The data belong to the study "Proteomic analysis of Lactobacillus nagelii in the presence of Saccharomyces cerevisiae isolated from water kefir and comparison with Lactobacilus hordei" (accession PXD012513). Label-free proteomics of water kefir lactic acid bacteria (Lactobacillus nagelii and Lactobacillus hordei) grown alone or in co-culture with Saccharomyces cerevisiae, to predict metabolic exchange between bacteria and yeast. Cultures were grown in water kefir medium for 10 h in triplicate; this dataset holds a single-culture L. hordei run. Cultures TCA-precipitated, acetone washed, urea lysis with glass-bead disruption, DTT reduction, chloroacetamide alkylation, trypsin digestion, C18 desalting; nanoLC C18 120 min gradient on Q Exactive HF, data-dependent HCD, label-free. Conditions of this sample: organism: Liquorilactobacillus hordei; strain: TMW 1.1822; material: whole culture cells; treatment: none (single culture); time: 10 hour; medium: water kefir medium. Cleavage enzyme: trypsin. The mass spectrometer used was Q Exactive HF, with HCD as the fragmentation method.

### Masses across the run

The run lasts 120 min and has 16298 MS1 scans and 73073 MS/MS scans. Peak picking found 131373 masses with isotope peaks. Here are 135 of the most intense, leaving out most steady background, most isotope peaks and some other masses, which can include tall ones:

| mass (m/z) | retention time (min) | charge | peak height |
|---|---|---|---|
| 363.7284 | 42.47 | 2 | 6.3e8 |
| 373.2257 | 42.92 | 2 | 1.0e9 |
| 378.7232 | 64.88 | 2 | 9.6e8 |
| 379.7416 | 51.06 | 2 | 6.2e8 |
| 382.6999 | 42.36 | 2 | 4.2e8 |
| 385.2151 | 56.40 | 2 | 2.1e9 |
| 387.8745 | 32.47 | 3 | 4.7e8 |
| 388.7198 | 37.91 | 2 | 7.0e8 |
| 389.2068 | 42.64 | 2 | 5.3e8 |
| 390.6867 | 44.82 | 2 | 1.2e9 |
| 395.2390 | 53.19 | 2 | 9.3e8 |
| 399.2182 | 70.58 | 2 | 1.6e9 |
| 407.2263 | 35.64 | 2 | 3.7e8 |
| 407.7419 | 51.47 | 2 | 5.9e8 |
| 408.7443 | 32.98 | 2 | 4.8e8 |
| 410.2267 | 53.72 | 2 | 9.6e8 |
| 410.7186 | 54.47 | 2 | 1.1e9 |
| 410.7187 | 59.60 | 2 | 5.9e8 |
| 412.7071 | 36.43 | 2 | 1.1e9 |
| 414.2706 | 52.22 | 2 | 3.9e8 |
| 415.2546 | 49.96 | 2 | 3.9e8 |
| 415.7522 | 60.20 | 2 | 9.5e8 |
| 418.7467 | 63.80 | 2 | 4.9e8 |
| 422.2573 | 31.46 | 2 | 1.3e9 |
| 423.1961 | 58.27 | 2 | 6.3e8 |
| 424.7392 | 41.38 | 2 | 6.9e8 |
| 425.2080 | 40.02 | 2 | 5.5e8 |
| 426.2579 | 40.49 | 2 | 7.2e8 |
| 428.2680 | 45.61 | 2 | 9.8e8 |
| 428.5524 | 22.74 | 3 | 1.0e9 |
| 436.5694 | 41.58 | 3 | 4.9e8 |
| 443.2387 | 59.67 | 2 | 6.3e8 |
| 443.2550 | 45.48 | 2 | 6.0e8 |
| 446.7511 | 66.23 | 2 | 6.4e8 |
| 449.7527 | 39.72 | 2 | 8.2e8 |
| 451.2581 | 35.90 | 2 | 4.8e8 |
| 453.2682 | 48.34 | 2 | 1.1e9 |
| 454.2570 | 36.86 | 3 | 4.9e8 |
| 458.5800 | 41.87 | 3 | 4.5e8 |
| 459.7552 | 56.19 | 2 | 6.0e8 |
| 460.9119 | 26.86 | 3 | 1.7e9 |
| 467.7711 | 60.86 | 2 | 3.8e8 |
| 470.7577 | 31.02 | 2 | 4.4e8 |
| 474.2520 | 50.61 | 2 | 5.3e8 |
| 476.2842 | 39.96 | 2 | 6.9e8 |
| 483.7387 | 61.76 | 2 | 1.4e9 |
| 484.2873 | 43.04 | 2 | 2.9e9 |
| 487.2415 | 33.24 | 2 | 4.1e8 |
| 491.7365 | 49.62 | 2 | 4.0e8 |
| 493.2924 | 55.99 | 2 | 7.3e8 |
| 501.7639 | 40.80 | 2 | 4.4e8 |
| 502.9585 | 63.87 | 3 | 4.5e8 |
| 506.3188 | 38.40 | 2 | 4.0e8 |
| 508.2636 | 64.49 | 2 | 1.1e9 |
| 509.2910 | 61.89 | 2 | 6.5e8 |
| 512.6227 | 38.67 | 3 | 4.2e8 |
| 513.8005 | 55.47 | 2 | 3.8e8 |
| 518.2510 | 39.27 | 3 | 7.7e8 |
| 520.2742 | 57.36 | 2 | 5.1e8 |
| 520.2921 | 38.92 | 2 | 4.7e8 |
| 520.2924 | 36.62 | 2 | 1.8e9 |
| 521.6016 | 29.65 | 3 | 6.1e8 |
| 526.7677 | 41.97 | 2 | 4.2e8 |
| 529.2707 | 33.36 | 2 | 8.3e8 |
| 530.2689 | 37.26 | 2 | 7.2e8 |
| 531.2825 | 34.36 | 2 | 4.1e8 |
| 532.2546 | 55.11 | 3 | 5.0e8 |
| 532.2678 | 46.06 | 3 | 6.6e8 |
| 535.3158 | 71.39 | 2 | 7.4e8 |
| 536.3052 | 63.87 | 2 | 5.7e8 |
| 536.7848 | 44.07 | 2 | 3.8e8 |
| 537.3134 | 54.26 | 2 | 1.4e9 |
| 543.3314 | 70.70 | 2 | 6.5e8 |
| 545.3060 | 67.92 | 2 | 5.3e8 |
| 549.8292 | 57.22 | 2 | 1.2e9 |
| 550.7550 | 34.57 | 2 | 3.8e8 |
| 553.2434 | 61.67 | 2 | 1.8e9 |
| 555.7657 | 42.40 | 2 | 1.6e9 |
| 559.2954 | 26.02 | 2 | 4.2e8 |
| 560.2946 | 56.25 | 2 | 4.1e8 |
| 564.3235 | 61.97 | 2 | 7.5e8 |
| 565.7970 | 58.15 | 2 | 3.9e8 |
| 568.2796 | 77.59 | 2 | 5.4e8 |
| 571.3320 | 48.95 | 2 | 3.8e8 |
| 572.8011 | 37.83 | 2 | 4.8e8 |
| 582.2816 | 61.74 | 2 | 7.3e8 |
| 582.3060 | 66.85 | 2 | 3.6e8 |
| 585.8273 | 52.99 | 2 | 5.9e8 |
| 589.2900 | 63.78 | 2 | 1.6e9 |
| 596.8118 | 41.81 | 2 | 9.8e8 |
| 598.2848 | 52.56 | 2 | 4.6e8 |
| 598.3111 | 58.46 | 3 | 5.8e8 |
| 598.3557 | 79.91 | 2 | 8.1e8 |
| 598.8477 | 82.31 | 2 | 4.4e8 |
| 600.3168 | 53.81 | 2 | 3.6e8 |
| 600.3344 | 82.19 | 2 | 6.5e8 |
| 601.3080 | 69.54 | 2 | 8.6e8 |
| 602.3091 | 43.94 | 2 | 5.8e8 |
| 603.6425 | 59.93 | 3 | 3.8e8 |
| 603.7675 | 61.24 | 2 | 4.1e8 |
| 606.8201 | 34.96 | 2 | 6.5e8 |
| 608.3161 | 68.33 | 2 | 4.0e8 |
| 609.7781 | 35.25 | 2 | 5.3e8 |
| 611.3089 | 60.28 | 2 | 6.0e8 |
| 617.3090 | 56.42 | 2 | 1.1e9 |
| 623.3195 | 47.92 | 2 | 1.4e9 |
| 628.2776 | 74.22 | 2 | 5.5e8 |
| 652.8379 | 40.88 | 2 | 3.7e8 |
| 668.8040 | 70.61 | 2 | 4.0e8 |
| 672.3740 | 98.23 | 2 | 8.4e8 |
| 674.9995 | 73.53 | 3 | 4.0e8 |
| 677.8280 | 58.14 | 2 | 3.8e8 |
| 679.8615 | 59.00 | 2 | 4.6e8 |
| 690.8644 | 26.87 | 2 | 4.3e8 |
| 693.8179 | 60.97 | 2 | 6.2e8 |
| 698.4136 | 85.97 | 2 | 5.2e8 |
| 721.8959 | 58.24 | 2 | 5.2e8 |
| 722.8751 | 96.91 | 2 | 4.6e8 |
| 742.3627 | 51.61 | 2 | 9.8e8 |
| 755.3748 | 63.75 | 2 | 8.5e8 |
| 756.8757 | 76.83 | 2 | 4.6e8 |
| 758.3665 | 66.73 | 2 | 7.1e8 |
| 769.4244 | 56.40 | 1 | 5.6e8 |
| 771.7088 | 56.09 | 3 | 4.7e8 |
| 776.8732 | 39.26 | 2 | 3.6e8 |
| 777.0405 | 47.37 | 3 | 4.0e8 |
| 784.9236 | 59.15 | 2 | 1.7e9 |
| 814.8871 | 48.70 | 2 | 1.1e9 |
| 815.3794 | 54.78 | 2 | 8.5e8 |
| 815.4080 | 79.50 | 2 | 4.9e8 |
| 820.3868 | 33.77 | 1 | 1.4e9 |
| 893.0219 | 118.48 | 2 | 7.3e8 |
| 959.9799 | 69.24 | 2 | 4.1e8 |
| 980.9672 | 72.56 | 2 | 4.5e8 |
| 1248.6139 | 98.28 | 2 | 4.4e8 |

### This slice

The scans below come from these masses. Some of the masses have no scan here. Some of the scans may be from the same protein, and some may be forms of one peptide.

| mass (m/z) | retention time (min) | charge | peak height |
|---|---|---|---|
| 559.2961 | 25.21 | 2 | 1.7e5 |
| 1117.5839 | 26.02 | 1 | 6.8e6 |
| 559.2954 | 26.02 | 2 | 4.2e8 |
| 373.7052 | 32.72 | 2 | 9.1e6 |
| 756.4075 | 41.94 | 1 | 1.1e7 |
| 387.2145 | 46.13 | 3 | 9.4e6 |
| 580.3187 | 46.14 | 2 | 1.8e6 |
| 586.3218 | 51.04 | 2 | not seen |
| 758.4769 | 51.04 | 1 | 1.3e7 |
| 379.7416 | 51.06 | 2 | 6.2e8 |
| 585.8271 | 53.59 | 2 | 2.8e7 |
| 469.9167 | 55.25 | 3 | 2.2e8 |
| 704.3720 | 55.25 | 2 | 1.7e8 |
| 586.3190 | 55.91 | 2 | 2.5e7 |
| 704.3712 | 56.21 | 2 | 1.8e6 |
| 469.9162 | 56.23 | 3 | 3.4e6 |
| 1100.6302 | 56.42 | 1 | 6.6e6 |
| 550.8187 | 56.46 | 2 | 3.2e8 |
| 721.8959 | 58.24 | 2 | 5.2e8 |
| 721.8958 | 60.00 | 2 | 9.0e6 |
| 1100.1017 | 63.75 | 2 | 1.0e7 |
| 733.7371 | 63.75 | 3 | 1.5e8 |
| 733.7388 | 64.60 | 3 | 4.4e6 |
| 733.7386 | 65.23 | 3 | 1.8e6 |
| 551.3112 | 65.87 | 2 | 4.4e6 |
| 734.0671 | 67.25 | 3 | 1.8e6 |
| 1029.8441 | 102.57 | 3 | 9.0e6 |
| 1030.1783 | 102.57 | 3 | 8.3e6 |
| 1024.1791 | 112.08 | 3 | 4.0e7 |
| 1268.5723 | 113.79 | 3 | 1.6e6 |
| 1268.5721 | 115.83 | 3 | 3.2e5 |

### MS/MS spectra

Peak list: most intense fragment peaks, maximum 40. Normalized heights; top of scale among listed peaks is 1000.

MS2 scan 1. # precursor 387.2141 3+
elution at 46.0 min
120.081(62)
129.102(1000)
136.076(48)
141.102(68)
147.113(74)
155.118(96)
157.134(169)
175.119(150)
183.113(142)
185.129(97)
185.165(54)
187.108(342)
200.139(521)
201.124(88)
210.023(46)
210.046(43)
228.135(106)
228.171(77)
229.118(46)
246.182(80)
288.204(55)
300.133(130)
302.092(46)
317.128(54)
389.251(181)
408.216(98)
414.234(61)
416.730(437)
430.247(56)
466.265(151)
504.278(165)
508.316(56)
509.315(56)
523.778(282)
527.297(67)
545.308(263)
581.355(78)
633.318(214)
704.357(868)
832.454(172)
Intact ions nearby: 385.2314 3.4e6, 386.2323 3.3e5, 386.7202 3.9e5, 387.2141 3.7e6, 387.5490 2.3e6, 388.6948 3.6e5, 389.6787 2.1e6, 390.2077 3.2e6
Sequence: IDVKAEDTLR
Match confidence: 99%
Close rivals: -
Protein: Pyruvate kinase (BSQ49_06445, A0A3Q8CXL4, Liquorilactobacillus hordei)
Peaks accounted for:
175.119 → y1
200.139 → internal-KA
201.124 → a2
228.171 → internal-VK
229.118 → b2
288.204 → y2
389.251 → y3
408.216 → y7-NH3^2
414.234 → internal-DVKA
416.730 → y7^2
466.265 → y8^2
504.278 → y4
523.778 → y9^2
633.318 → y5
704.357 → y6
832.454 → y7

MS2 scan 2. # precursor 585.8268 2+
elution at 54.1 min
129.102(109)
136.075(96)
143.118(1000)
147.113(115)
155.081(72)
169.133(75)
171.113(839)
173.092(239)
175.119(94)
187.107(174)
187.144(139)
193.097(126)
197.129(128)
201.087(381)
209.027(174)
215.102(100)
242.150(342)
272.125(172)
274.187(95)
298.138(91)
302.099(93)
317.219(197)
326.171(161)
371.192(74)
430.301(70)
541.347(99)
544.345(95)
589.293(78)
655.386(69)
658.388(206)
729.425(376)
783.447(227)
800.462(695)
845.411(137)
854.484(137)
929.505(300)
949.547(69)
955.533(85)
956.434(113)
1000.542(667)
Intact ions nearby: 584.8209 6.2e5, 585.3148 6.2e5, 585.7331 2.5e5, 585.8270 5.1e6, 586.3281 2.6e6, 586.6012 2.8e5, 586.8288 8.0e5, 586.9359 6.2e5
Sequence: AVAEAANNLGIK
Match confidence: 99%
Close rivals: -
Protein: Pyruvate kinase (BSQ49_06445, A0A3Q8CXL4, Liquorilactobacillus hordei)
Peaks accounted for:
129.102 → y1-H2O
143.118 → a2
147.113 → y1
171.113 → b2
173.092 → internal-AE-CO
201.087 → internal-AE
242.150 → b3
272.125 → internal-AEA
317.219 → y3
371.192 → b4
430.301 → y4
544.345 → y5
658.388 → y6
729.425 → y7
800.462 → y8
929.505 → y9
1000.542 → y10

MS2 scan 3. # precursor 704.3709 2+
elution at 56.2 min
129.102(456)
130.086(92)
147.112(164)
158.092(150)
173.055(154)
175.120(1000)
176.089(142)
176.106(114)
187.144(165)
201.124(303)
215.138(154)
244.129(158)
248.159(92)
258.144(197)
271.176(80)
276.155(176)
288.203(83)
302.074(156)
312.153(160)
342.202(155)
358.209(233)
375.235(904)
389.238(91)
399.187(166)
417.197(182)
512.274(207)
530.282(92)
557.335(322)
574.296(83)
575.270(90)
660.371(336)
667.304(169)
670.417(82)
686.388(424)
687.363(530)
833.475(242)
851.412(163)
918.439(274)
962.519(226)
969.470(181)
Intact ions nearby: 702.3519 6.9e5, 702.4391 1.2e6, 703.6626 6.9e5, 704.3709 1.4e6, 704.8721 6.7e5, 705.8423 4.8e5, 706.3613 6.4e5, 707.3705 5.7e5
Sequence: TTDKEYLPAIEK
Match confidence: 99%
Close rivals: -
Protein: Pyruvate kinase (BSQ49_06445, A0A3Q8CXL4, Liquorilactobacillus hordei)
Peaks accounted for:
129.102 → y1-H2O
130.086 → y1-NH3
147.112 → y1
258.144 → y2-H2O
276.155 → y2
389.238 → y3
557.335 → y5
575.270 → b5
670.417 → y6
833.475 → y7
851.412 → b7
962.519 → y8

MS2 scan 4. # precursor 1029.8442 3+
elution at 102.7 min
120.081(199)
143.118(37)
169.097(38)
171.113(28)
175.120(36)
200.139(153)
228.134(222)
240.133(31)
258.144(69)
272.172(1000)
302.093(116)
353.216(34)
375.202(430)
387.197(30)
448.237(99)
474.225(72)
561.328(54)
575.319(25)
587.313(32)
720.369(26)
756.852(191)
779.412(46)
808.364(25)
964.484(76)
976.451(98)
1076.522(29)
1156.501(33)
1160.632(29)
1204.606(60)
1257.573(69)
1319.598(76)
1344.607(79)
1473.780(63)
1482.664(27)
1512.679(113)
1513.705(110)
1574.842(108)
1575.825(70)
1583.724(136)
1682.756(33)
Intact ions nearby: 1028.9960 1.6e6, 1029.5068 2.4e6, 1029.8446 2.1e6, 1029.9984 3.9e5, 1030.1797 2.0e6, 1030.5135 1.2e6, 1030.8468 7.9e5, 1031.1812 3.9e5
Sequence: GLSINWGVHPVLAETPASTDDM[Oxidation]FALATEK via the M+1 peak
Match confidence: 90%
Close rivals: -
Protein: Pyruvate kinase (BSQ49_06445, A0A3Q8CXL4, Liquorilactobacillus hordei)
Peaks accounted for:
120.081 → F immonium
143.118 → a2
171.113 → b2
240.133 → b3-H2O
258.144 → b3
353.216 → b4-H2O
448.237 → y4
561.328 → y5
756.852 → y14^2
779.412 → b15-NH3^2
964.484 → b9
1156.501 → y10
1160.632 → b11
1257.573 → y11
1344.607 → y12
1473.780 → b14
1512.679 → y14
1574.842 → b15

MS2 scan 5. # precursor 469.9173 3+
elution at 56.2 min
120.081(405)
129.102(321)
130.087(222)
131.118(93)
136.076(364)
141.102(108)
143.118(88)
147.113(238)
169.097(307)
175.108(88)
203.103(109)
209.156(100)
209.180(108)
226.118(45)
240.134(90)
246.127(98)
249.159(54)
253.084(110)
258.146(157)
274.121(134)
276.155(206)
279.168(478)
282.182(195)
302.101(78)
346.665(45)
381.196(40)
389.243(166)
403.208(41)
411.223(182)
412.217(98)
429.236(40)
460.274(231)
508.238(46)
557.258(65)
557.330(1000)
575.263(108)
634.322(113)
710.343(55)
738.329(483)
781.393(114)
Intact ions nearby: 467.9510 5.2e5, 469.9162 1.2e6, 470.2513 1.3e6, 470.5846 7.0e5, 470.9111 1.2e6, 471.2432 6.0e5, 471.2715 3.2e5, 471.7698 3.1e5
The same neutral mass as scan 3, at another charge and at about the same time. Recurring here: that scan's b5, y1, y2, y3 and y5.
Sequence: TTDKEYLPAIEK
Match confidence: 99%
Close rivals: -
Protein: Pyruvate kinase (BSQ49_06445, A0A3Q8CXL4, Liquorilactobacillus hordei)
Peaks accounted for:
129.102 → y1-H2O
130.087 → y1-NH3
136.076 → Y immonium
141.102 → internal-PA-CO
147.113 → y1
169.097 → internal-PA
175.108 → a2
203.103 → b2
258.146 → y2-H2O
276.155 → y2
279.168 → y5^2
282.182 → internal-LPA
389.243 → y3
411.223 → internal-PAIE
460.274 → y4
557.258 → b5-H2O
557.330 → y5
575.263 → b5
738.329 → b6

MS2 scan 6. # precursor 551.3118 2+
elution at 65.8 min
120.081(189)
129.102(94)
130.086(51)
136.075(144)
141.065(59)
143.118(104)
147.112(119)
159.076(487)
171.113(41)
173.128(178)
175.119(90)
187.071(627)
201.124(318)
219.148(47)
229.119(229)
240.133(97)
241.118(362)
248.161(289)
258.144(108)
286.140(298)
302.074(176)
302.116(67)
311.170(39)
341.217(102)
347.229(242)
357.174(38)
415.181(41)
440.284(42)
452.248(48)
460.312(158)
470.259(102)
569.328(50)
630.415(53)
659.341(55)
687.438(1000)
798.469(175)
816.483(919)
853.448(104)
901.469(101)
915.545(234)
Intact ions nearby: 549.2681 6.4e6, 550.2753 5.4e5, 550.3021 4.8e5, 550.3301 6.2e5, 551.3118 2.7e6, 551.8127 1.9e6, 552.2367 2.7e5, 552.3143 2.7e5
Sequence: N[Deamidated]AVEGGILVTK
Match confidence: 98%
Close rivals: -
Protein: Pyruvate kinase (BSQ49_06445, A0A3Q8CXL4, Liquorilactobacillus hordei)
Peaks accounted for:
129.102 → y1-H2O
130.086 → y1-NH3
143.118 → internal-AV-CO
147.112 → y1
159.076 → a2
171.113 → internal-AV
173.128 → internal-VT-CO
187.071 → b2
201.124 → internal-VT
229.119 → internal-VE
248.161 → y2
258.144 → a3
286.140 → b3
341.217 → internal-GGIL
347.229 → y3
357.174 → internal-AVEG
415.181 → b4
460.312 → y4
630.415 → y6
687.438 → y7
798.469 → y8-H2O
816.483 → y8
915.545 → y9

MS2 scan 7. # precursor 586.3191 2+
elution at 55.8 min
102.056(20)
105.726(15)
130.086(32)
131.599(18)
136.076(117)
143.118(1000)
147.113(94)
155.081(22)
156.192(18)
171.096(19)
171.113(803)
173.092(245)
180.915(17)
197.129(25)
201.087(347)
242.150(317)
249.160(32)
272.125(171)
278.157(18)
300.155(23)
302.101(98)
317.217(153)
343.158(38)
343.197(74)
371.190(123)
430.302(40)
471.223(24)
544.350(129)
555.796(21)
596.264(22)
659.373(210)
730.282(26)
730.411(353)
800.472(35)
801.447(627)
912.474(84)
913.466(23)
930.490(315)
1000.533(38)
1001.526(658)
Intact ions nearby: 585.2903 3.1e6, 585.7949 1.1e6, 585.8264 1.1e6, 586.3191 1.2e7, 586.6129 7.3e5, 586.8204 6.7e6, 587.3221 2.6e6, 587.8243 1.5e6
Against scan 2, this peptide measures about 0.98 Da heavier. The peaks in common include scan 2's b2, b3, b4, y1, y3, y4 and y5. Shifted by that mass: that scan's y6 to 659.373, y7 to 730.411, y8 to 801.447, y9 to 930.490, y10 to 1001.526.
Sequence: AVAEAAN[Deamidated]NLGIK
Match confidence: 95%
Close rivals: AVAEAANN[Deamidated]LGIK - 5%
Protein: Pyruvate kinase (BSQ49_06445, A0A3Q8CXL4, Liquorilactobacillus hordei)
Fragments explained for the first candidate:
102.056 → E immonium
130.086 → y1-NH3
143.118 → a2
147.113 → y1
171.113 → b2
173.092 → internal-AE-CO
201.087 → internal-AE
242.150 → b3
272.125 → internal-AEA
300.155 → internal-VAE
317.217 → y3
343.197 → a4
371.190 → b4
430.302 → y4
544.350 → y5
659.373 → y6
730.411 → y7
801.447 → y8
912.474 → y9-H2O
913.466 → y9-NH3
930.490 → y9
1001.526 → y10

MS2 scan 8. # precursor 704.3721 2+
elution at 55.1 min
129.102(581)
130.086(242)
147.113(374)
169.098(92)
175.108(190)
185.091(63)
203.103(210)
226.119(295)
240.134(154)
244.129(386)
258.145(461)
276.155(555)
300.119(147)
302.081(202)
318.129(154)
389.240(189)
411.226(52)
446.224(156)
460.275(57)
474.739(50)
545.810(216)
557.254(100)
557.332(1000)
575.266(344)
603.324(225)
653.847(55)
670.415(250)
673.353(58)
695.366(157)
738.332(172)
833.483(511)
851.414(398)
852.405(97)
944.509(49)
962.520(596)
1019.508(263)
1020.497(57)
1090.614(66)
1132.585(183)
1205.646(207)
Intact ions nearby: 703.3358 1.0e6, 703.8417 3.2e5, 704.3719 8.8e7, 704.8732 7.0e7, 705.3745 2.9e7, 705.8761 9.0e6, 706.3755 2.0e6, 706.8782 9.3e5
The same neutral mass as scan 5, in a different charge state. The peaks in common include scan 5's b2, b5, b6, y1, y2, y3, y4 and y5.
Sequence: TTDKEYLPAIEK
Match confidence: 99%
Close rivals: -
Protein: Pyruvate kinase (BSQ49_06445, A0A3Q8CXL4, Liquorilactobacillus hordei)
Peaks accounted for:
129.102 → y1-H2O
130.086 → y1-NH3
147.113 → y1
169.098 → internal-PA
175.108 → a2
185.091 → b2-H2O
203.103 → b2
244.129 → internal-DK
258.145 → y2-H2O
276.155 → y2
300.119 → b3-H2O
318.129 → b3
389.240 → y3
411.226 → internal-PAIE
446.224 → b4
460.275 → y4
474.739 → b8^2
545.810 → y9^2
557.254 → b5-H2O
557.332 → y5
575.266 → b5
603.324 → y10^2
653.847 → y11^2
670.415 → y6
695.366 → precursor-H2O^2
738.332 → b6
833.483 → y7
851.414 → b7
944.509 → y8-H2O
962.520 → y8
1019.508 → b9
1090.614 → y9
1132.585 → b10
1205.646 → y10

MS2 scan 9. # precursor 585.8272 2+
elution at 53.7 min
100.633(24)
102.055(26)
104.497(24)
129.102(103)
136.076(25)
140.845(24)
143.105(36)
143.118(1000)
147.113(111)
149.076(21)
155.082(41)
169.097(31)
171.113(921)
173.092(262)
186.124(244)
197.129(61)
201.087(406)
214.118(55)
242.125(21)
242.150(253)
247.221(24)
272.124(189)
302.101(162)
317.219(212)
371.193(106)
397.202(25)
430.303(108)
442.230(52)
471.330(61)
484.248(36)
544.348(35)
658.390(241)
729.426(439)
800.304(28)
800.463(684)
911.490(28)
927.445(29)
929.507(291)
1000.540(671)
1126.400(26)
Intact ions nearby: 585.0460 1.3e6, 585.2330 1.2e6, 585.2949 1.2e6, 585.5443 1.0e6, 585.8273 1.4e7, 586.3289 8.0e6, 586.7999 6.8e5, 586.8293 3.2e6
Same precursor as scan 2 and at about the same time. Shared peaks include scan 2's y3, y4, y5, y6, y7, y8, y9 and y10.
Sequence: AVAEAANNLGIK
Match confidence: 99%
Close rivals: -
Protein: Pyruvate kinase (BSQ49_06445, A0A3Q8CXL4, Liquorilactobacillus hordei)
Peaks accounted for:
102.055 → E immonium
129.102 → y1-H2O
143.118 → a2
147.113 → y1
171.113 → b2
173.092 → internal-AE-CO
201.087 → internal-AE
242.150 → b3
272.124 → internal-AEA
317.219 → y3
371.193 → b4
430.303 → y4
442.230 → b5
544.348 → y5
658.390 → y6
729.426 → y7
800.463 → y8
911.490 → y9-H2O
929.507 → y9
1000.540 → y10

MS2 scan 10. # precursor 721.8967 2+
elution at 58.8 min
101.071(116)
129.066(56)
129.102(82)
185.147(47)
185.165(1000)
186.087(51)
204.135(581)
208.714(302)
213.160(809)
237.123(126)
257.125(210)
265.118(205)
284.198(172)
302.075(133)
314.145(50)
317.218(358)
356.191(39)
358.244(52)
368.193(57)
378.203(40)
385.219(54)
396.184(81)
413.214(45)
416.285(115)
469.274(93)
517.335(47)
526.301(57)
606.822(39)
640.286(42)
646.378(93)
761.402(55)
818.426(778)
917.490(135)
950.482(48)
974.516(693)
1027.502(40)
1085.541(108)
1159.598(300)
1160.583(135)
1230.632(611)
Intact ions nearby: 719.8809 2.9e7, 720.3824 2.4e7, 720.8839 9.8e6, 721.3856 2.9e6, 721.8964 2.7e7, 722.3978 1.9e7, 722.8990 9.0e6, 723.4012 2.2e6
Sequence: LVAGQGVGDETVIGK
Match confidence: 99%
Close rivals: -
Protein: Pyruvate kinase (BSQ49_06445, A0A3Q8CXL4, Liquorilactobacillus hordei)
Peaks accounted for:
101.071 → Q immonium
129.066 → internal-AG
129.102 → y1-H2O
185.165 → a2
186.087 → internal-GQ
204.135 → y2
213.160 → b2
257.125 → internal-AGQ
284.198 → b3
314.145 → internal-AGQG
317.218 → y3
356.191 → internal-VAGQ
416.285 → y4
469.274 → b5
517.335 → y5
526.301 → b6
606.822 → y13-H2O^2
646.378 → y6
761.402 → y7
818.426 → y8
917.490 → y9
974.516 → y10
1027.502 → b11
1085.541 → y11-NH3
1159.598 → y12
1230.632 → y13

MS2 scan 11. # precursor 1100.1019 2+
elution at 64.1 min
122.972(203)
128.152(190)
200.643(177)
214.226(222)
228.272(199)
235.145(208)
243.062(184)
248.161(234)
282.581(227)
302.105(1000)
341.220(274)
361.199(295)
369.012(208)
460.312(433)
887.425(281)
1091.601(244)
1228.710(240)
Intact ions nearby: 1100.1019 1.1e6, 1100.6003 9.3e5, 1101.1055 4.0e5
Sequence: AVVASSAAEANKNAVEGGILVTK
Match confidence: 60%
Close rivals: -
Protein: Pyruvate kinase (BSQ49_06445, A0A3Q8CXL4, Liquorilactobacillus hordei), if the peptide is right
Peaks accounted for:
248.161 → y2
341.220 → b4
460.312 → y4
1091.601 → precursor-NH3^2
1228.710 → y12

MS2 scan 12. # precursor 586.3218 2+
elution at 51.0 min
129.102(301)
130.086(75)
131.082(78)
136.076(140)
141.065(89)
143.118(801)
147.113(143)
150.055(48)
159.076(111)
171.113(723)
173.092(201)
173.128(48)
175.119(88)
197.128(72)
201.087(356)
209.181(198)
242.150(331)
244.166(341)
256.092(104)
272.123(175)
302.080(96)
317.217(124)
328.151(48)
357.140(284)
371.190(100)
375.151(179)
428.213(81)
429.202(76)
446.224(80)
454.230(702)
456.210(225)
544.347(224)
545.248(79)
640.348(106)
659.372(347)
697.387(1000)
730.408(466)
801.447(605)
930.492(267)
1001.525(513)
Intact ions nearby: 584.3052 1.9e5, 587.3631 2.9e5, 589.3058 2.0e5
Same precursor as scan 7, but 5 min earlier. Recurring here: scan 7's y1, y3, y5, y6, y7, y8, y9 and y10.
Sequence: AVAEAAN[Deamidated]NLGIK
Match confidence: 95%
Close rivals: -
Protein: Pyruvate kinase (BSQ49_06445, A0A3Q8CXL4, Liquorilactobacillus hordei)
Peaks accounted for:
129.102 → y1-H2O
130.086 → y1-NH3
143.118 → a2
147.113 → y1
171.113 → b2
173.092 → internal-AE-CO
201.087 → internal-AE
242.150 → b3
272.123 → internal-AEA
317.217 → y3
371.190 → b4
544.347 → y5
659.372 → y6
730.408 → y7
801.447 → y8
930.492 → y9
1001.525 → y10

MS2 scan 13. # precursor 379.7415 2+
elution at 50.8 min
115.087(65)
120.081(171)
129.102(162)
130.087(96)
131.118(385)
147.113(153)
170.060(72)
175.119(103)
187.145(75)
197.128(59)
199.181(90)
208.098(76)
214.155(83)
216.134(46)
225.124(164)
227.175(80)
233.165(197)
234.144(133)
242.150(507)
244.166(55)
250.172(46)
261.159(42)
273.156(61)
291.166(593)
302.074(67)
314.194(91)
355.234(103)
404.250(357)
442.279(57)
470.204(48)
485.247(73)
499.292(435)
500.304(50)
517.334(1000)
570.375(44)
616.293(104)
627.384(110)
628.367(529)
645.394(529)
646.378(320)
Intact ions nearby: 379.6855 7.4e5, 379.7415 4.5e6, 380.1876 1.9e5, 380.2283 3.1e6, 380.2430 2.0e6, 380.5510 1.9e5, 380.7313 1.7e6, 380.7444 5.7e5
Sequence: IQLIGSK
Match confidence: 99%
Close rivals: -
Protein: Pyruvate kinase (BSQ49_06445, A0A3Q8CXL4, Liquorilactobacillus hordei)
Peaks accounted for:
129.102 → y1-H2O
130.087 → y1-NH3
147.113 → y1
199.181 → internal-LI-CO
214.155 → a2
216.134 → y2-H2O
225.124 → b2-NH3
227.175 → internal-LI
234.144 → y2
242.150 → b2
273.156 → y3-H2O
291.166 → y3
314.194 → y6-H2O^2
355.234 → b3
404.250 → y4
500.304 → y5-NH3
517.334 → y5
627.384 → y6-H2O
628.367 → y6-NH3
645.394 → y6

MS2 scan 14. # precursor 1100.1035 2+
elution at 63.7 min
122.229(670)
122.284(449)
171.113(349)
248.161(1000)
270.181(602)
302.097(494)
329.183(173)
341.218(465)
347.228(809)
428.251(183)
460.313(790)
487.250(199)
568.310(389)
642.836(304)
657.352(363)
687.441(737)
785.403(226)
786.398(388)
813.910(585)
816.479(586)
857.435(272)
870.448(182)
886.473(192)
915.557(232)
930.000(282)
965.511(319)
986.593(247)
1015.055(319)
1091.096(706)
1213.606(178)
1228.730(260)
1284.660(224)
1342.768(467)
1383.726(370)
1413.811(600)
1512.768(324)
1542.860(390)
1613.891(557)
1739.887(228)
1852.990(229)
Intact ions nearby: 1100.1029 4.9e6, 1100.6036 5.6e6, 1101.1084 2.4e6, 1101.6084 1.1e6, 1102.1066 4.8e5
Against scan 6, the neutral mass is about 1097.58 Da heavier. The peaks in common include that scan's y2, y3, y4, y7, y8 and y9. Shifted by that mass: that scan's b2 to 1284.660 (b14 here), b3 to 1383.726 (b15 here), b4 to 1512.768 (b16 here).
Sequence: AVVASSAAEANKNAVEGGILVTK
Match confidence: 99%
Close rivals: -
Protein: Pyruvate kinase (BSQ49_06445, A0A3Q8CXL4, Liquorilactobacillus hordei)
Peaks accounted for:
171.113 → b2
248.161 → y2
270.181 → b3
341.218 → b4
347.228 → y3
428.251 → b5
460.313 → y4
568.310 → b7-H2O
642.836 → b14^2
657.352 → b8
687.441 → y7
785.403 → b17^2
786.398 → b9
813.910 → b18^2
816.479 → y8
857.435 → b10
870.448 → b19^2
886.473 → y18^2
915.557 → y9
930.000 → y19^2
965.511 → y20^2
986.593 → y10
1015.055 → y21^2
1091.096 → precursor-H2O^2
1213.606 → b13
1228.730 → y12
1284.660 → b14
1342.768 → y13
1383.726 → b15
1413.811 → y14
1512.768 → b16
1542.860 → y15
1613.891 → y16
1739.887 → b19
1852.990 → b20

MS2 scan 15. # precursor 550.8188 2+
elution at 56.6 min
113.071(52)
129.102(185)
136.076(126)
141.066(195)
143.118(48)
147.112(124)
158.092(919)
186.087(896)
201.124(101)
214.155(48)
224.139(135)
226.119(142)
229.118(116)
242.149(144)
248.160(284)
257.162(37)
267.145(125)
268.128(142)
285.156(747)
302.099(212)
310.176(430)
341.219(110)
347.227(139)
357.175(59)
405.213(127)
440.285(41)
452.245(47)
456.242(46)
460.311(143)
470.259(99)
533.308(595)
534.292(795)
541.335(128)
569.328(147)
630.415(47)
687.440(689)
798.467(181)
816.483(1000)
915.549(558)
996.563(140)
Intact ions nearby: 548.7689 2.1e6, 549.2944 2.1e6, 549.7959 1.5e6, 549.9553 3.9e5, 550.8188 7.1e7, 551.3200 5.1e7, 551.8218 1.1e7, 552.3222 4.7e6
Relative to scan 6, the neutral mass is about 0.99 Da lighter. Shared peaks include that scan's y1, y2, y3, y4, y6, y7, y8 and y9. Moved by the same mass: that scan's b2 to 186.087, b3 to 285.156.
Sequence: NAVEGGILVTK
Match confidence: 99%
Close rivals: -
Protein: Pyruvate kinase (BSQ49_06445, A0A3Q8CXL4, Liquorilactobacillus hordei)
Peaks accounted for:
129.102 → y1-H2O
147.112 → y1
158.092 → a2
186.087 → b2
201.124 → internal-VT
229.118 → internal-VE
248.160 → y2
257.162 → a3
267.145 → b3-H2O
268.128 → b3-NH3
285.156 → b3
341.219 → internal-GGIL
347.227 → y3
357.175 → internal-AVEG
460.311 → y4
630.415 → y6
687.440 → y7
798.467 → y8-H2O
816.483 → y8
915.549 → y9

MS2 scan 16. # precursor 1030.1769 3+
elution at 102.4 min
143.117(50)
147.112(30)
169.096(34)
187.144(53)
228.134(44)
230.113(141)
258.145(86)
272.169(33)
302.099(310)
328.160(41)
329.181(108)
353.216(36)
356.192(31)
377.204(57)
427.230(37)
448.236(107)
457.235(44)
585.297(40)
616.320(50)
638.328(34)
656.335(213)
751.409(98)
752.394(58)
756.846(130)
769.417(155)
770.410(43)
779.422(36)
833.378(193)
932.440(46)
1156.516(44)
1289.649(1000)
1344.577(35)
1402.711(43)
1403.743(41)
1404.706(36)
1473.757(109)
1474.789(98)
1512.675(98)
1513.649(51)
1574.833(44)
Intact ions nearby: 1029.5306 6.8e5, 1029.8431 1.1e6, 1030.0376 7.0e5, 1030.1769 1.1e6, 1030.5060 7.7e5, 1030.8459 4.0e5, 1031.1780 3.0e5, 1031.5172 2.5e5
Sequence: GLSINWGVHPVLAETPASTDDM[Oxidation]FALATEK via the M+2 peak
Match confidence: 90%
Close rivals: -
Protein: Pyruvate kinase (BSQ49_06445, A0A3Q8CXL4, Liquorilactobacillus hordei)
Peaks accounted for:
143.117 → a2
147.112 → y1
258.145 → b3
353.216 → b4-H2O
377.204 → y3
448.236 → y4
756.846 → y14^2
779.422 → y7
1156.516 → y10
1344.577 → y12
1473.757 → b14
1512.675 → y14
1574.833 → b15

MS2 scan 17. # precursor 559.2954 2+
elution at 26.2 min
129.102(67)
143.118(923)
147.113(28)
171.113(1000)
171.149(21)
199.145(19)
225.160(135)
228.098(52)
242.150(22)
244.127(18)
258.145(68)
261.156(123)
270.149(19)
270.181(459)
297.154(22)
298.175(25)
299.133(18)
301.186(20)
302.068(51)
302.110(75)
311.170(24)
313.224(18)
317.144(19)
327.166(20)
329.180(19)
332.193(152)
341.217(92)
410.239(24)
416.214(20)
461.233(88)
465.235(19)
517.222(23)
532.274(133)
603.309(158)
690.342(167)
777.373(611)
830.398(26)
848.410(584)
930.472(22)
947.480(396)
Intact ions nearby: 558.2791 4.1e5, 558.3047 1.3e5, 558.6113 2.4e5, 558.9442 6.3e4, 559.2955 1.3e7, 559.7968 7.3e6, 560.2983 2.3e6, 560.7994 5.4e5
Against scan 14, this peptide measures about 1081.62 Da lighter. Shared peaks include scan 14's b2, b3 and b4. Moved by the same mass: that scan's y12 to 147.113 (y1 here), y13 to 261.156 (y2 here), y14 to 332.193 (y3 here), y15 to 461.233 (y4 here), y16 to 532.274 (y5 here).
Sequence: AVVASSAAEANK
Match confidence: 99%
Close rivals: -
Protein: Pyruvate kinase (BSQ49_06445, A0A3Q8CXL4, Liquorilactobacillus hordei)
Peaks accounted for:
129.102 → y1-H2O
143.118 → a2
147.113 → y1
171.113 → b2
171.149 → internal-VV-CO
199.145 → internal-VV
244.127 → y2-NH3
258.145 → internal-VAS
261.156 → y2
270.181 → b3
313.224 → a4
317.144 → internal-ASSA
332.193 → y3
341.217 → b4
410.239 → b5-H2O
461.233 → y4
465.235 → y10-H2O^2
532.274 → y5
603.309 → y6
690.342 → y7
777.373 → y8
830.398 → y9-H2O
848.410 → y9
947.480 → y10

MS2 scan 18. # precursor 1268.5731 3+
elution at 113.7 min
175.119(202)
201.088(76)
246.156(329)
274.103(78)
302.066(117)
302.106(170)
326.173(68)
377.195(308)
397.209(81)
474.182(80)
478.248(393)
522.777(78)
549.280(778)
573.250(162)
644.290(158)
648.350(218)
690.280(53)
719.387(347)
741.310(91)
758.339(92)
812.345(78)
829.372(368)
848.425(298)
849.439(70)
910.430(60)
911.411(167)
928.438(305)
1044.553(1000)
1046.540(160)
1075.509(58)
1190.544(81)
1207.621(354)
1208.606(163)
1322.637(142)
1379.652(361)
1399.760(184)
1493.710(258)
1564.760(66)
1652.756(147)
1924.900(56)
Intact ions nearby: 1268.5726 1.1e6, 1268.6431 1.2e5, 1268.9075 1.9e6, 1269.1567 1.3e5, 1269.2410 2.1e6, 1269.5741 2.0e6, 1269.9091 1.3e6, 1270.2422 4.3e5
Sequence: AEASDVANAVFDGTDATMLSGESANGDYPVEAVATMAR
Match confidence: 99%
Close rivals: -
Protein: Pyruvate kinase (BSQ49_06445, A0A3Q8CXL4, Liquorilactobacillus hordei)
Peaks accounted for:
175.119 → y1
201.088 → b2
246.156 → y2
274.103 → internal-ASD
326.173 → internal-PVE
377.195 → y3
397.209 → internal-PVEA
474.182 → b5
478.248 → y4
522.777 → y10^2
549.280 → y5
573.250 → b6
644.290 → b7
648.350 → y6
719.387 → y7
741.310 → b8-NH3
758.339 → b8
812.345 → b9-NH3
829.372 → b9
848.425 → y8
910.430 → b10-H2O
911.411 → b10-NH3
928.438 → b10
1044.553 → y10
1075.509 → b11
1190.544 → b12
1207.621 → y11
1322.637 → y12
1379.652 → y13
1493.710 → y14
1564.760 → y15
1924.900 → y19

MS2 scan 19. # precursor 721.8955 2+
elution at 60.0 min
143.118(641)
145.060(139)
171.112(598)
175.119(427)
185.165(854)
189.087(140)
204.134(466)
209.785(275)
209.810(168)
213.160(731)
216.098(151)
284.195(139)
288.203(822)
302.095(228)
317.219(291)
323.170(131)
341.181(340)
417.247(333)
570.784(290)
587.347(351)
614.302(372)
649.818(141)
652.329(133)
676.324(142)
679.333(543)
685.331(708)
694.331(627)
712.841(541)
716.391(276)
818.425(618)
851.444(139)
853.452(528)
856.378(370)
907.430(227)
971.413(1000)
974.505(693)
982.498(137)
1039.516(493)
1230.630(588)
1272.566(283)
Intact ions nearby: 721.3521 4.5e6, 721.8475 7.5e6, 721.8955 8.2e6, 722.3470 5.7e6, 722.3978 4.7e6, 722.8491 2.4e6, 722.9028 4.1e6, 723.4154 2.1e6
The same precursor as scan 10. The peaks in common include that scan's b2, b3, y2, y3, y8, y10 and y13.
Sequence: LVAGQGVGDETVIGK
Match confidence: 90%
Close rivals: -
Protein: Pyruvate kinase (BSQ49_06445, A0A3Q8CXL4, Liquorilactobacillus hordei)
Peaks accounted for:
185.165 → a2
204.134 → y2
213.160 → b2
284.195 → b3
317.219 → y3
818.425 → y8
974.505 → y10
1230.630 → y13

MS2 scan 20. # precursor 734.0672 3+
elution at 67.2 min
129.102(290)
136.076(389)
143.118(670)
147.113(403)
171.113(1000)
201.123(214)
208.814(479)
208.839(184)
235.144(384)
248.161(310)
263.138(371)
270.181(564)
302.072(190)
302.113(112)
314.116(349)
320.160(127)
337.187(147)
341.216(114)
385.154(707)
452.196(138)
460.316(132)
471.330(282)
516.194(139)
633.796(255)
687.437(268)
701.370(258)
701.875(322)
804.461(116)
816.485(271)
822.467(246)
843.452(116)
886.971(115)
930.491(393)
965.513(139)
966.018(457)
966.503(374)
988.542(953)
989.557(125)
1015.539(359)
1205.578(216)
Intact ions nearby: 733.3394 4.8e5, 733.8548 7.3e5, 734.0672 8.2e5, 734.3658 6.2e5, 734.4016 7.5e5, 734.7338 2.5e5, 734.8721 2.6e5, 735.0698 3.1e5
Sequence: AVVASSAAEANKN[Deamidated]AVEGGILVTK
Match confidence: 45%
Close rivals: AVVASSAAEAN[Deamidated]KNAVEGGILVTK - 35%
Protein: Pyruvate kinase (BSQ49_06445, A0A3Q8CXL4, Liquorilactobacillus hordei)
Fragments explained for the first candidate:
129.102 → y1-H2O
143.118 → a2
147.113 → y1
171.113 → b2
201.123 → internal-VT
248.161 → y2
270.181 → b3
341.216 → b4
460.316 → y4
687.437 → y7
816.485 → y8
843.452 → y17^2
886.971 → y18^2
930.491 → y19^2
966.018 → y20^2
1015.539 → y21^2

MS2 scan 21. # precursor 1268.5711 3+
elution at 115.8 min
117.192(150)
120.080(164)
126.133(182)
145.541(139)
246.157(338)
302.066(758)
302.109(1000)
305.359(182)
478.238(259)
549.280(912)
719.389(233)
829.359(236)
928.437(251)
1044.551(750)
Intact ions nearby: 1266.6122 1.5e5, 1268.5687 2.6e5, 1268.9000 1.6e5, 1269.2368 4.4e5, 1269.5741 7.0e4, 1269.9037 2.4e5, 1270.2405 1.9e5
The same precursor as scan 18, but 2 min later. Shared peaks include scan 18's b9, b10, y2, y4, y5, y7 and y10.
Sequence: AEASDVANAVFDGTDATMLSGESANGDYPVEAVATMAR
Match confidence: 60%
Close rivals: -
Protein: Pyruvate kinase (BSQ49_06445, A0A3Q8CXL4, Liquorilactobacillus hordei), if the peptide is right
Peaks accounted for:
120.080 → F immonium
246.157 → y2
478.238 → y4
549.280 → y5
719.389 → y7
829.359 → b9
928.437 → b10
1044.551 → y10

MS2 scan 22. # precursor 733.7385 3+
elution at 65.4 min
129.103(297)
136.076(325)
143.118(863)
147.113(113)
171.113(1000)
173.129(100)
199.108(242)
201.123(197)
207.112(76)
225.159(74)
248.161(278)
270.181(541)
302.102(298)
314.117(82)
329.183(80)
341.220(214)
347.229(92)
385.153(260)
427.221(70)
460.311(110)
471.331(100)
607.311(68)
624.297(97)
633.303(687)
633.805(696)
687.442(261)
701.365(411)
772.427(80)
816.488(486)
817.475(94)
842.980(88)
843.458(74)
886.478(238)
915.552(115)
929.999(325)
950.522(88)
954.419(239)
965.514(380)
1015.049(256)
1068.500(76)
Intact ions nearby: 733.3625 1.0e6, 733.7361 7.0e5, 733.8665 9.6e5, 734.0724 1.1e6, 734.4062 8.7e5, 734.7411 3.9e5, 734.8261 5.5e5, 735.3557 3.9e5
Same neutral mass as scan 14, in a different charge state, but 2 min later. Shared peaks include scan 14's y4, y7, y8, y9, y18^2, y19^2, y20^2 and y21^2.
Sequence: AVVASSAAEANKNAVEGGILVTK
Match confidence: 99%
Close rivals: -
Protein: Pyruvate kinase (BSQ49_06445, A0A3Q8CXL4, Liquorilactobacillus hordei)
Peaks accounted for:
129.103 → y1-H2O
143.118 → a2
147.113 → y1
171.113 → b2
173.129 → internal-VT-CO
201.123 → internal-VT
248.161 → y2
270.181 → b3
341.220 → b4
347.229 → y3
460.311 → y4
607.311 → b13^2
687.442 → y7
816.488 → y8
842.980 → y17^2
886.478 → y18^2
915.552 → y9
929.999 → y19^2
965.514 → y20^2
1015.049 → y21^2

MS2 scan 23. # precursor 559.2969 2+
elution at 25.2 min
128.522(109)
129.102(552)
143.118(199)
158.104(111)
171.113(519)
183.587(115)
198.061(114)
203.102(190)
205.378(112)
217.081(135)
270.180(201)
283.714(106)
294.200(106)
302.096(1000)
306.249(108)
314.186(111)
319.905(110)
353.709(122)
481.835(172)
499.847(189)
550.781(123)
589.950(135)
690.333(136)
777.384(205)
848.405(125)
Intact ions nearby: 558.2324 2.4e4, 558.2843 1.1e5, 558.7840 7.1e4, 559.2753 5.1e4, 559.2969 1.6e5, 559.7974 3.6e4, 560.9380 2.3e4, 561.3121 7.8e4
Same precursor as scan 17. The peaks in common include scan 17's b2, b3, y7, y8 and y9.
Sequence: AVVASSAAEANK
Match confidence: 90%
Close rivals: -
Protein: Pyruvate kinase (BSQ49_06445, A0A3Q8CXL4, Liquorilactobacillus hordei)
Peaks accounted for:
129.102 → y1-H2O
143.118 → a2
171.113 → b2
270.180 → b3
550.781 → precursor-NH3^2
690.333 → y7
777.384 → y8
848.405 → y9

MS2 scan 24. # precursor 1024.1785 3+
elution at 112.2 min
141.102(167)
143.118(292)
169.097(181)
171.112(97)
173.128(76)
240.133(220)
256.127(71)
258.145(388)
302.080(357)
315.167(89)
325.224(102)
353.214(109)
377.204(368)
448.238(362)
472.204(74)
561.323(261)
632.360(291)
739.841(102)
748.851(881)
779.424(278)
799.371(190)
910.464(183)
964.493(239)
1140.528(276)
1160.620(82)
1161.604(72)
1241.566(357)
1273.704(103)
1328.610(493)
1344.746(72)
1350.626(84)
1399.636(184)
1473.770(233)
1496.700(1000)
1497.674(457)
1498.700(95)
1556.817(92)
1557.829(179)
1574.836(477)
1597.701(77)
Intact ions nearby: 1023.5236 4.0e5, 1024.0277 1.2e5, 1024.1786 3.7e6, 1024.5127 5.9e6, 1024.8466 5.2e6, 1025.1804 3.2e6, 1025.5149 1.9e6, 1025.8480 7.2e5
Sequence: GLSINWGVHPVLAETPASTDDMFALATEK
Match confidence: 99%
Close rivals: -
Protein: Pyruvate kinase (BSQ49_06445, A0A3Q8CXL4, Liquorilactobacillus hordei)
Peaks accounted for:
141.102 → internal-PA-CO
143.118 → a2
169.097 → internal-PA
171.112 → b2
240.133 → b3-H2O
256.127 → internal-PAS
258.145 → b3
315.167 → internal-SIN
353.214 → b4-H2O
377.204 → y3
448.238 → y4
472.204 → internal-PASTD
561.323 → y5
632.360 → y6
739.841 → y14-H2O^2
748.851 → y14^2
779.424 → y7
799.371 → y15^2
910.464 → y8
964.493 → b9
1140.528 → y10
1160.620 → b11
1241.566 → y11
1273.704 → b12
1328.610 → y12
1344.746 → b13
1350.626 → y25^2
1399.636 → y13
1473.770 → b14
1496.700 → y14
1556.817 → b15-H2O
1557.829 → b15-NH3
1574.836 → b15

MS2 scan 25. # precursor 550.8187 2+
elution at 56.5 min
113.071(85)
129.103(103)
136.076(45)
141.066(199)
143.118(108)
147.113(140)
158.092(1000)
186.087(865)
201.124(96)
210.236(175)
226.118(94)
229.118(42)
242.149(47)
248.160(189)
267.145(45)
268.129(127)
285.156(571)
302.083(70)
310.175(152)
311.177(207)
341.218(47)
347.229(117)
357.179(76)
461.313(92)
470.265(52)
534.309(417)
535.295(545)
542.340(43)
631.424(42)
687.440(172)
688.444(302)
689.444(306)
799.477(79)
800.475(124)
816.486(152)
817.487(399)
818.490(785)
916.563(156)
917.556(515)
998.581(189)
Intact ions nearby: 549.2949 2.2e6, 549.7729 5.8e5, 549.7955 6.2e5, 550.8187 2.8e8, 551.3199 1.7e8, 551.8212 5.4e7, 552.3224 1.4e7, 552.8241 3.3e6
Same precursor as scan 15 and at about the same time. Recurring here: that scan's b2, b3, y1, y2, y3, y7 and y8.
Sequence: NAVEGGILVTK
Match confidence: 99%
Close rivals: -
Protein: Pyruvate kinase (BSQ49_06445, A0A3Q8CXL4, Liquorilactobacillus hordei)
Peaks accounted for:
129.103 → y1-H2O
147.113 → y1
158.092 → a2
186.087 → b2
248.160 → y2
267.145 → b3-H2O
268.129 → b3-NH3
285.156 → b3
341.218 → internal-GGIL
347.229 → y3
357.179 → internal-AVEG
687.440 → y7
816.486 → y8

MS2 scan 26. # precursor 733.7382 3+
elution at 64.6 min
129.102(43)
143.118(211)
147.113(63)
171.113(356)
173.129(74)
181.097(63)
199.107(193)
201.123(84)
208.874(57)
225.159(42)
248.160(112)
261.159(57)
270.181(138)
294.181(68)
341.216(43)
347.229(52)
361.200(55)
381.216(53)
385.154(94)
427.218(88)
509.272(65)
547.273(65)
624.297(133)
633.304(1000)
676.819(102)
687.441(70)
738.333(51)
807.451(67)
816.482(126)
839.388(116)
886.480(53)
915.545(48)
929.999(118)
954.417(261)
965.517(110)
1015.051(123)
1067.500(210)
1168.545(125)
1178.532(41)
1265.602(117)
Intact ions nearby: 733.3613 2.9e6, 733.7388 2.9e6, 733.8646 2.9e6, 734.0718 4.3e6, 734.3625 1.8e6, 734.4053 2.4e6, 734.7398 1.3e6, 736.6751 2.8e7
The same neutral mass as scan 14, in a different charge state. The peaks in common include scan 14's y3, y7, y8, y9, y18^2, y19^2, y20^2 and y21^2.
Sequence: AVVASSAAEANKNAVEGGILVTK
Match confidence: 99%
Close rivals: -
Protein: Pyruvate kinase (BSQ49_06445, A0A3Q8CXL4, Liquorilactobacillus hordei)
Peaks accounted for:
129.102 → y1-H2O
143.118 → a2
147.113 → y1
171.113 → b2
248.160 → y2
270.181 → b3
341.216 → b4
347.229 → y3
687.441 → y7
807.451 → y16^2
816.482 → y8
886.480 → y18^2
915.545 → y9
929.999 → y19^2
965.517 → y20^2
1015.051 → y21^2
Another precursor seems to contribute: LSPTIDTNDFNTK (2+), giving b2 201.123, y4 509.272, y5 624.297, y7 839.388, y8 954.417, y9 1067.500, y10 1168.545, y11 1265.602

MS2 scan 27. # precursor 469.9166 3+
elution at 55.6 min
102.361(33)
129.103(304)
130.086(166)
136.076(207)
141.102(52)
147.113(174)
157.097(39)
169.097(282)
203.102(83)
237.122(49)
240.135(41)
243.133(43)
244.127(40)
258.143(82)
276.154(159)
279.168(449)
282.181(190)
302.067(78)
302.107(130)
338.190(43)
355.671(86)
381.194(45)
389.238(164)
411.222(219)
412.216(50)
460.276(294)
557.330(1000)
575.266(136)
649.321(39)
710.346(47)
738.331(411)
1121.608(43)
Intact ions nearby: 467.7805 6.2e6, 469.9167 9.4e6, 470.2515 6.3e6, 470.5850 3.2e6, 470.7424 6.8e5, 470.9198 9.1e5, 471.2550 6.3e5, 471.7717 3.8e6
Same neutral mass as scan 3, at another charge. Shared peaks include scan 3's b5, y1, y2, y3 and y5.
Sequence: TTDKEYLPAIEK
Match confidence: 99%
Close rivals: -
Protein: Pyruvate kinase (BSQ49_06445, A0A3Q8CXL4, Liquorilactobacillus hordei)
Peaks accounted for:
129.103 → y1-H2O
130.086 → y1-NH3
136.076 → Y immonium
141.102 → internal-PA-CO
147.113 → y1
169.097 → internal-PA
203.102 → b2
243.133 → internal-IE
244.127 → internal-DK
258.143 → y2-H2O
276.154 → y2
279.168 → y5^2
282.181 → internal-LPA
389.238 → y3
411.222 → internal-PAIE
460.276 → y4
557.330 → y5
575.266 → b5
738.331 → b6

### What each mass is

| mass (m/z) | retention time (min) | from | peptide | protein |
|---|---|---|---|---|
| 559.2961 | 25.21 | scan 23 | AVVASSAAEANK | Pyruvate kinase (A0A3Q8CXL4) |
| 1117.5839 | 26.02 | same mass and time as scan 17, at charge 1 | AVVASSAAEANK | Pyruvate kinase (A0A3Q8CXL4) |
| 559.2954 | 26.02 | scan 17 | AVVASSAAEANK | Pyruvate kinase (A0A3Q8CXL4) |
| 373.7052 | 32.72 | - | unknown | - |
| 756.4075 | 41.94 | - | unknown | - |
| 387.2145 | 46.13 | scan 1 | IDVKAEDTLR | Pyruvate kinase (A0A3Q8CXL4) |
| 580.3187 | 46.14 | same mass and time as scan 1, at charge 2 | IDVKAEDTLR | Pyruvate kinase (A0A3Q8CXL4) |
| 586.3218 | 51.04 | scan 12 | AVAEAAN[Deamidated]NLGIK | Pyruvate kinase (A0A3Q8CXL4) |
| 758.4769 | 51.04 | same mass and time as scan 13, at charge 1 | IQLIGSK | Pyruvate kinase (A0A3Q8CXL4) |
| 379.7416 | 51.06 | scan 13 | IQLIGSK | Pyruvate kinase (A0A3Q8CXL4) |
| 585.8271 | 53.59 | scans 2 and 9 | AVAEAANNLGIK | Pyruvate kinase (A0A3Q8CXL4) |
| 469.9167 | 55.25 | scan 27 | TTDKEYLPAIEK | Pyruvate kinase (A0A3Q8CXL4) |
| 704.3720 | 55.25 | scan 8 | TTDKEYLPAIEK | Pyruvate kinase (A0A3Q8CXL4) |
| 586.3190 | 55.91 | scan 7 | AVAEAAN[Deamidated]NLGIK (site uncertain) | Pyruvate kinase (A0A3Q8CXL4) |
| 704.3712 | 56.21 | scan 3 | TTDKEYLPAIEK | Pyruvate kinase (A0A3Q8CXL4) |
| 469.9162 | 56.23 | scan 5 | TTDKEYLPAIEK | Pyruvate kinase (A0A3Q8CXL4) |
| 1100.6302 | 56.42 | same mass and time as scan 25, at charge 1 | NAVEGGILVTK | Pyruvate kinase (A0A3Q8CXL4) |
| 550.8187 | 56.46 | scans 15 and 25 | NAVEGGILVTK | Pyruvate kinase (A0A3Q8CXL4) |
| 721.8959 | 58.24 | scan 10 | LVAGQGVGDETVIGK | Pyruvate kinase (A0A3Q8CXL4) |
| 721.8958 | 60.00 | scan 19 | LVAGQGVGDETVIGK | Pyruvate kinase (A0A3Q8CXL4) |
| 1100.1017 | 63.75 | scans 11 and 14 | AVVASSAAEANKNAVEGGILVTK | Pyruvate kinase (A0A3Q8CXL4) |
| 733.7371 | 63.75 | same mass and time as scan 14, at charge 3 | AVVASSAAEANKNAVEGGILVTK | Pyruvate kinase (A0A3Q8CXL4) |
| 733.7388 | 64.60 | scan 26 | AVVASSAAEANKNAVEGGILVTK | Pyruvate kinase (A0A3Q8CXL4) |
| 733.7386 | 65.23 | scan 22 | AVVASSAAEANKNAVEGGILVTK | Pyruvate kinase (A0A3Q8CXL4) |
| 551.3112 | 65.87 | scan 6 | N[Deamidated]AVEGGILVTK | Pyruvate kinase (A0A3Q8CXL4) |
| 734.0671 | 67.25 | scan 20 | AVVASSAAEANKN[Deamidated]AVEGGILVTK (site uncertain) | Pyruvate kinase (A0A3Q8CXL4) |
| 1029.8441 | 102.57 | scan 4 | GLSINWGVHPVLAETPASTDDM[Oxidation]FALATEK via the M+1 peak | Pyruvate kinase (A0A3Q8CXL4) |
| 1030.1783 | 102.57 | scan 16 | GLSINWGVHPVLAETPASTDDM[Oxidation]FALATEK via the M+2 peak | Pyruvate kinase (A0A3Q8CXL4) |
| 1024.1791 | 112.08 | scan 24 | GLSINWGVHPVLAETPASTDDMFALATEK | Pyruvate kinase (A0A3Q8CXL4) |
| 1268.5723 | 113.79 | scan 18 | AEASDVANAVFDGTDATMLSGESANGDYPVEAVATMAR | Pyruvate kinase (A0A3Q8CXL4) |
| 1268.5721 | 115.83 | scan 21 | AEASDVANAVFDGTDATMLSGESANGDYPVEAVATMAR (uncertain) | Pyruvate kinase (A0A3Q8CXL4), if the peptide is right |

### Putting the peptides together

- Scans 1, 2, 3, 4, 5, 6, 7, 8, 9, 10, 12, 13, 14, 15, 16, 17, 18, 19, 20, 22, 23, 24, 25, 26 and 27: 10 peptides of Pyruvate kinase (BSQ49_06445, A0A3Q8CXL4, Liquorilactobacillus hordei). These scans cover residues 294-341, 363-374, 410-438 and 470-526 of its 586 residues. Scans 11 and 21 may belong here too.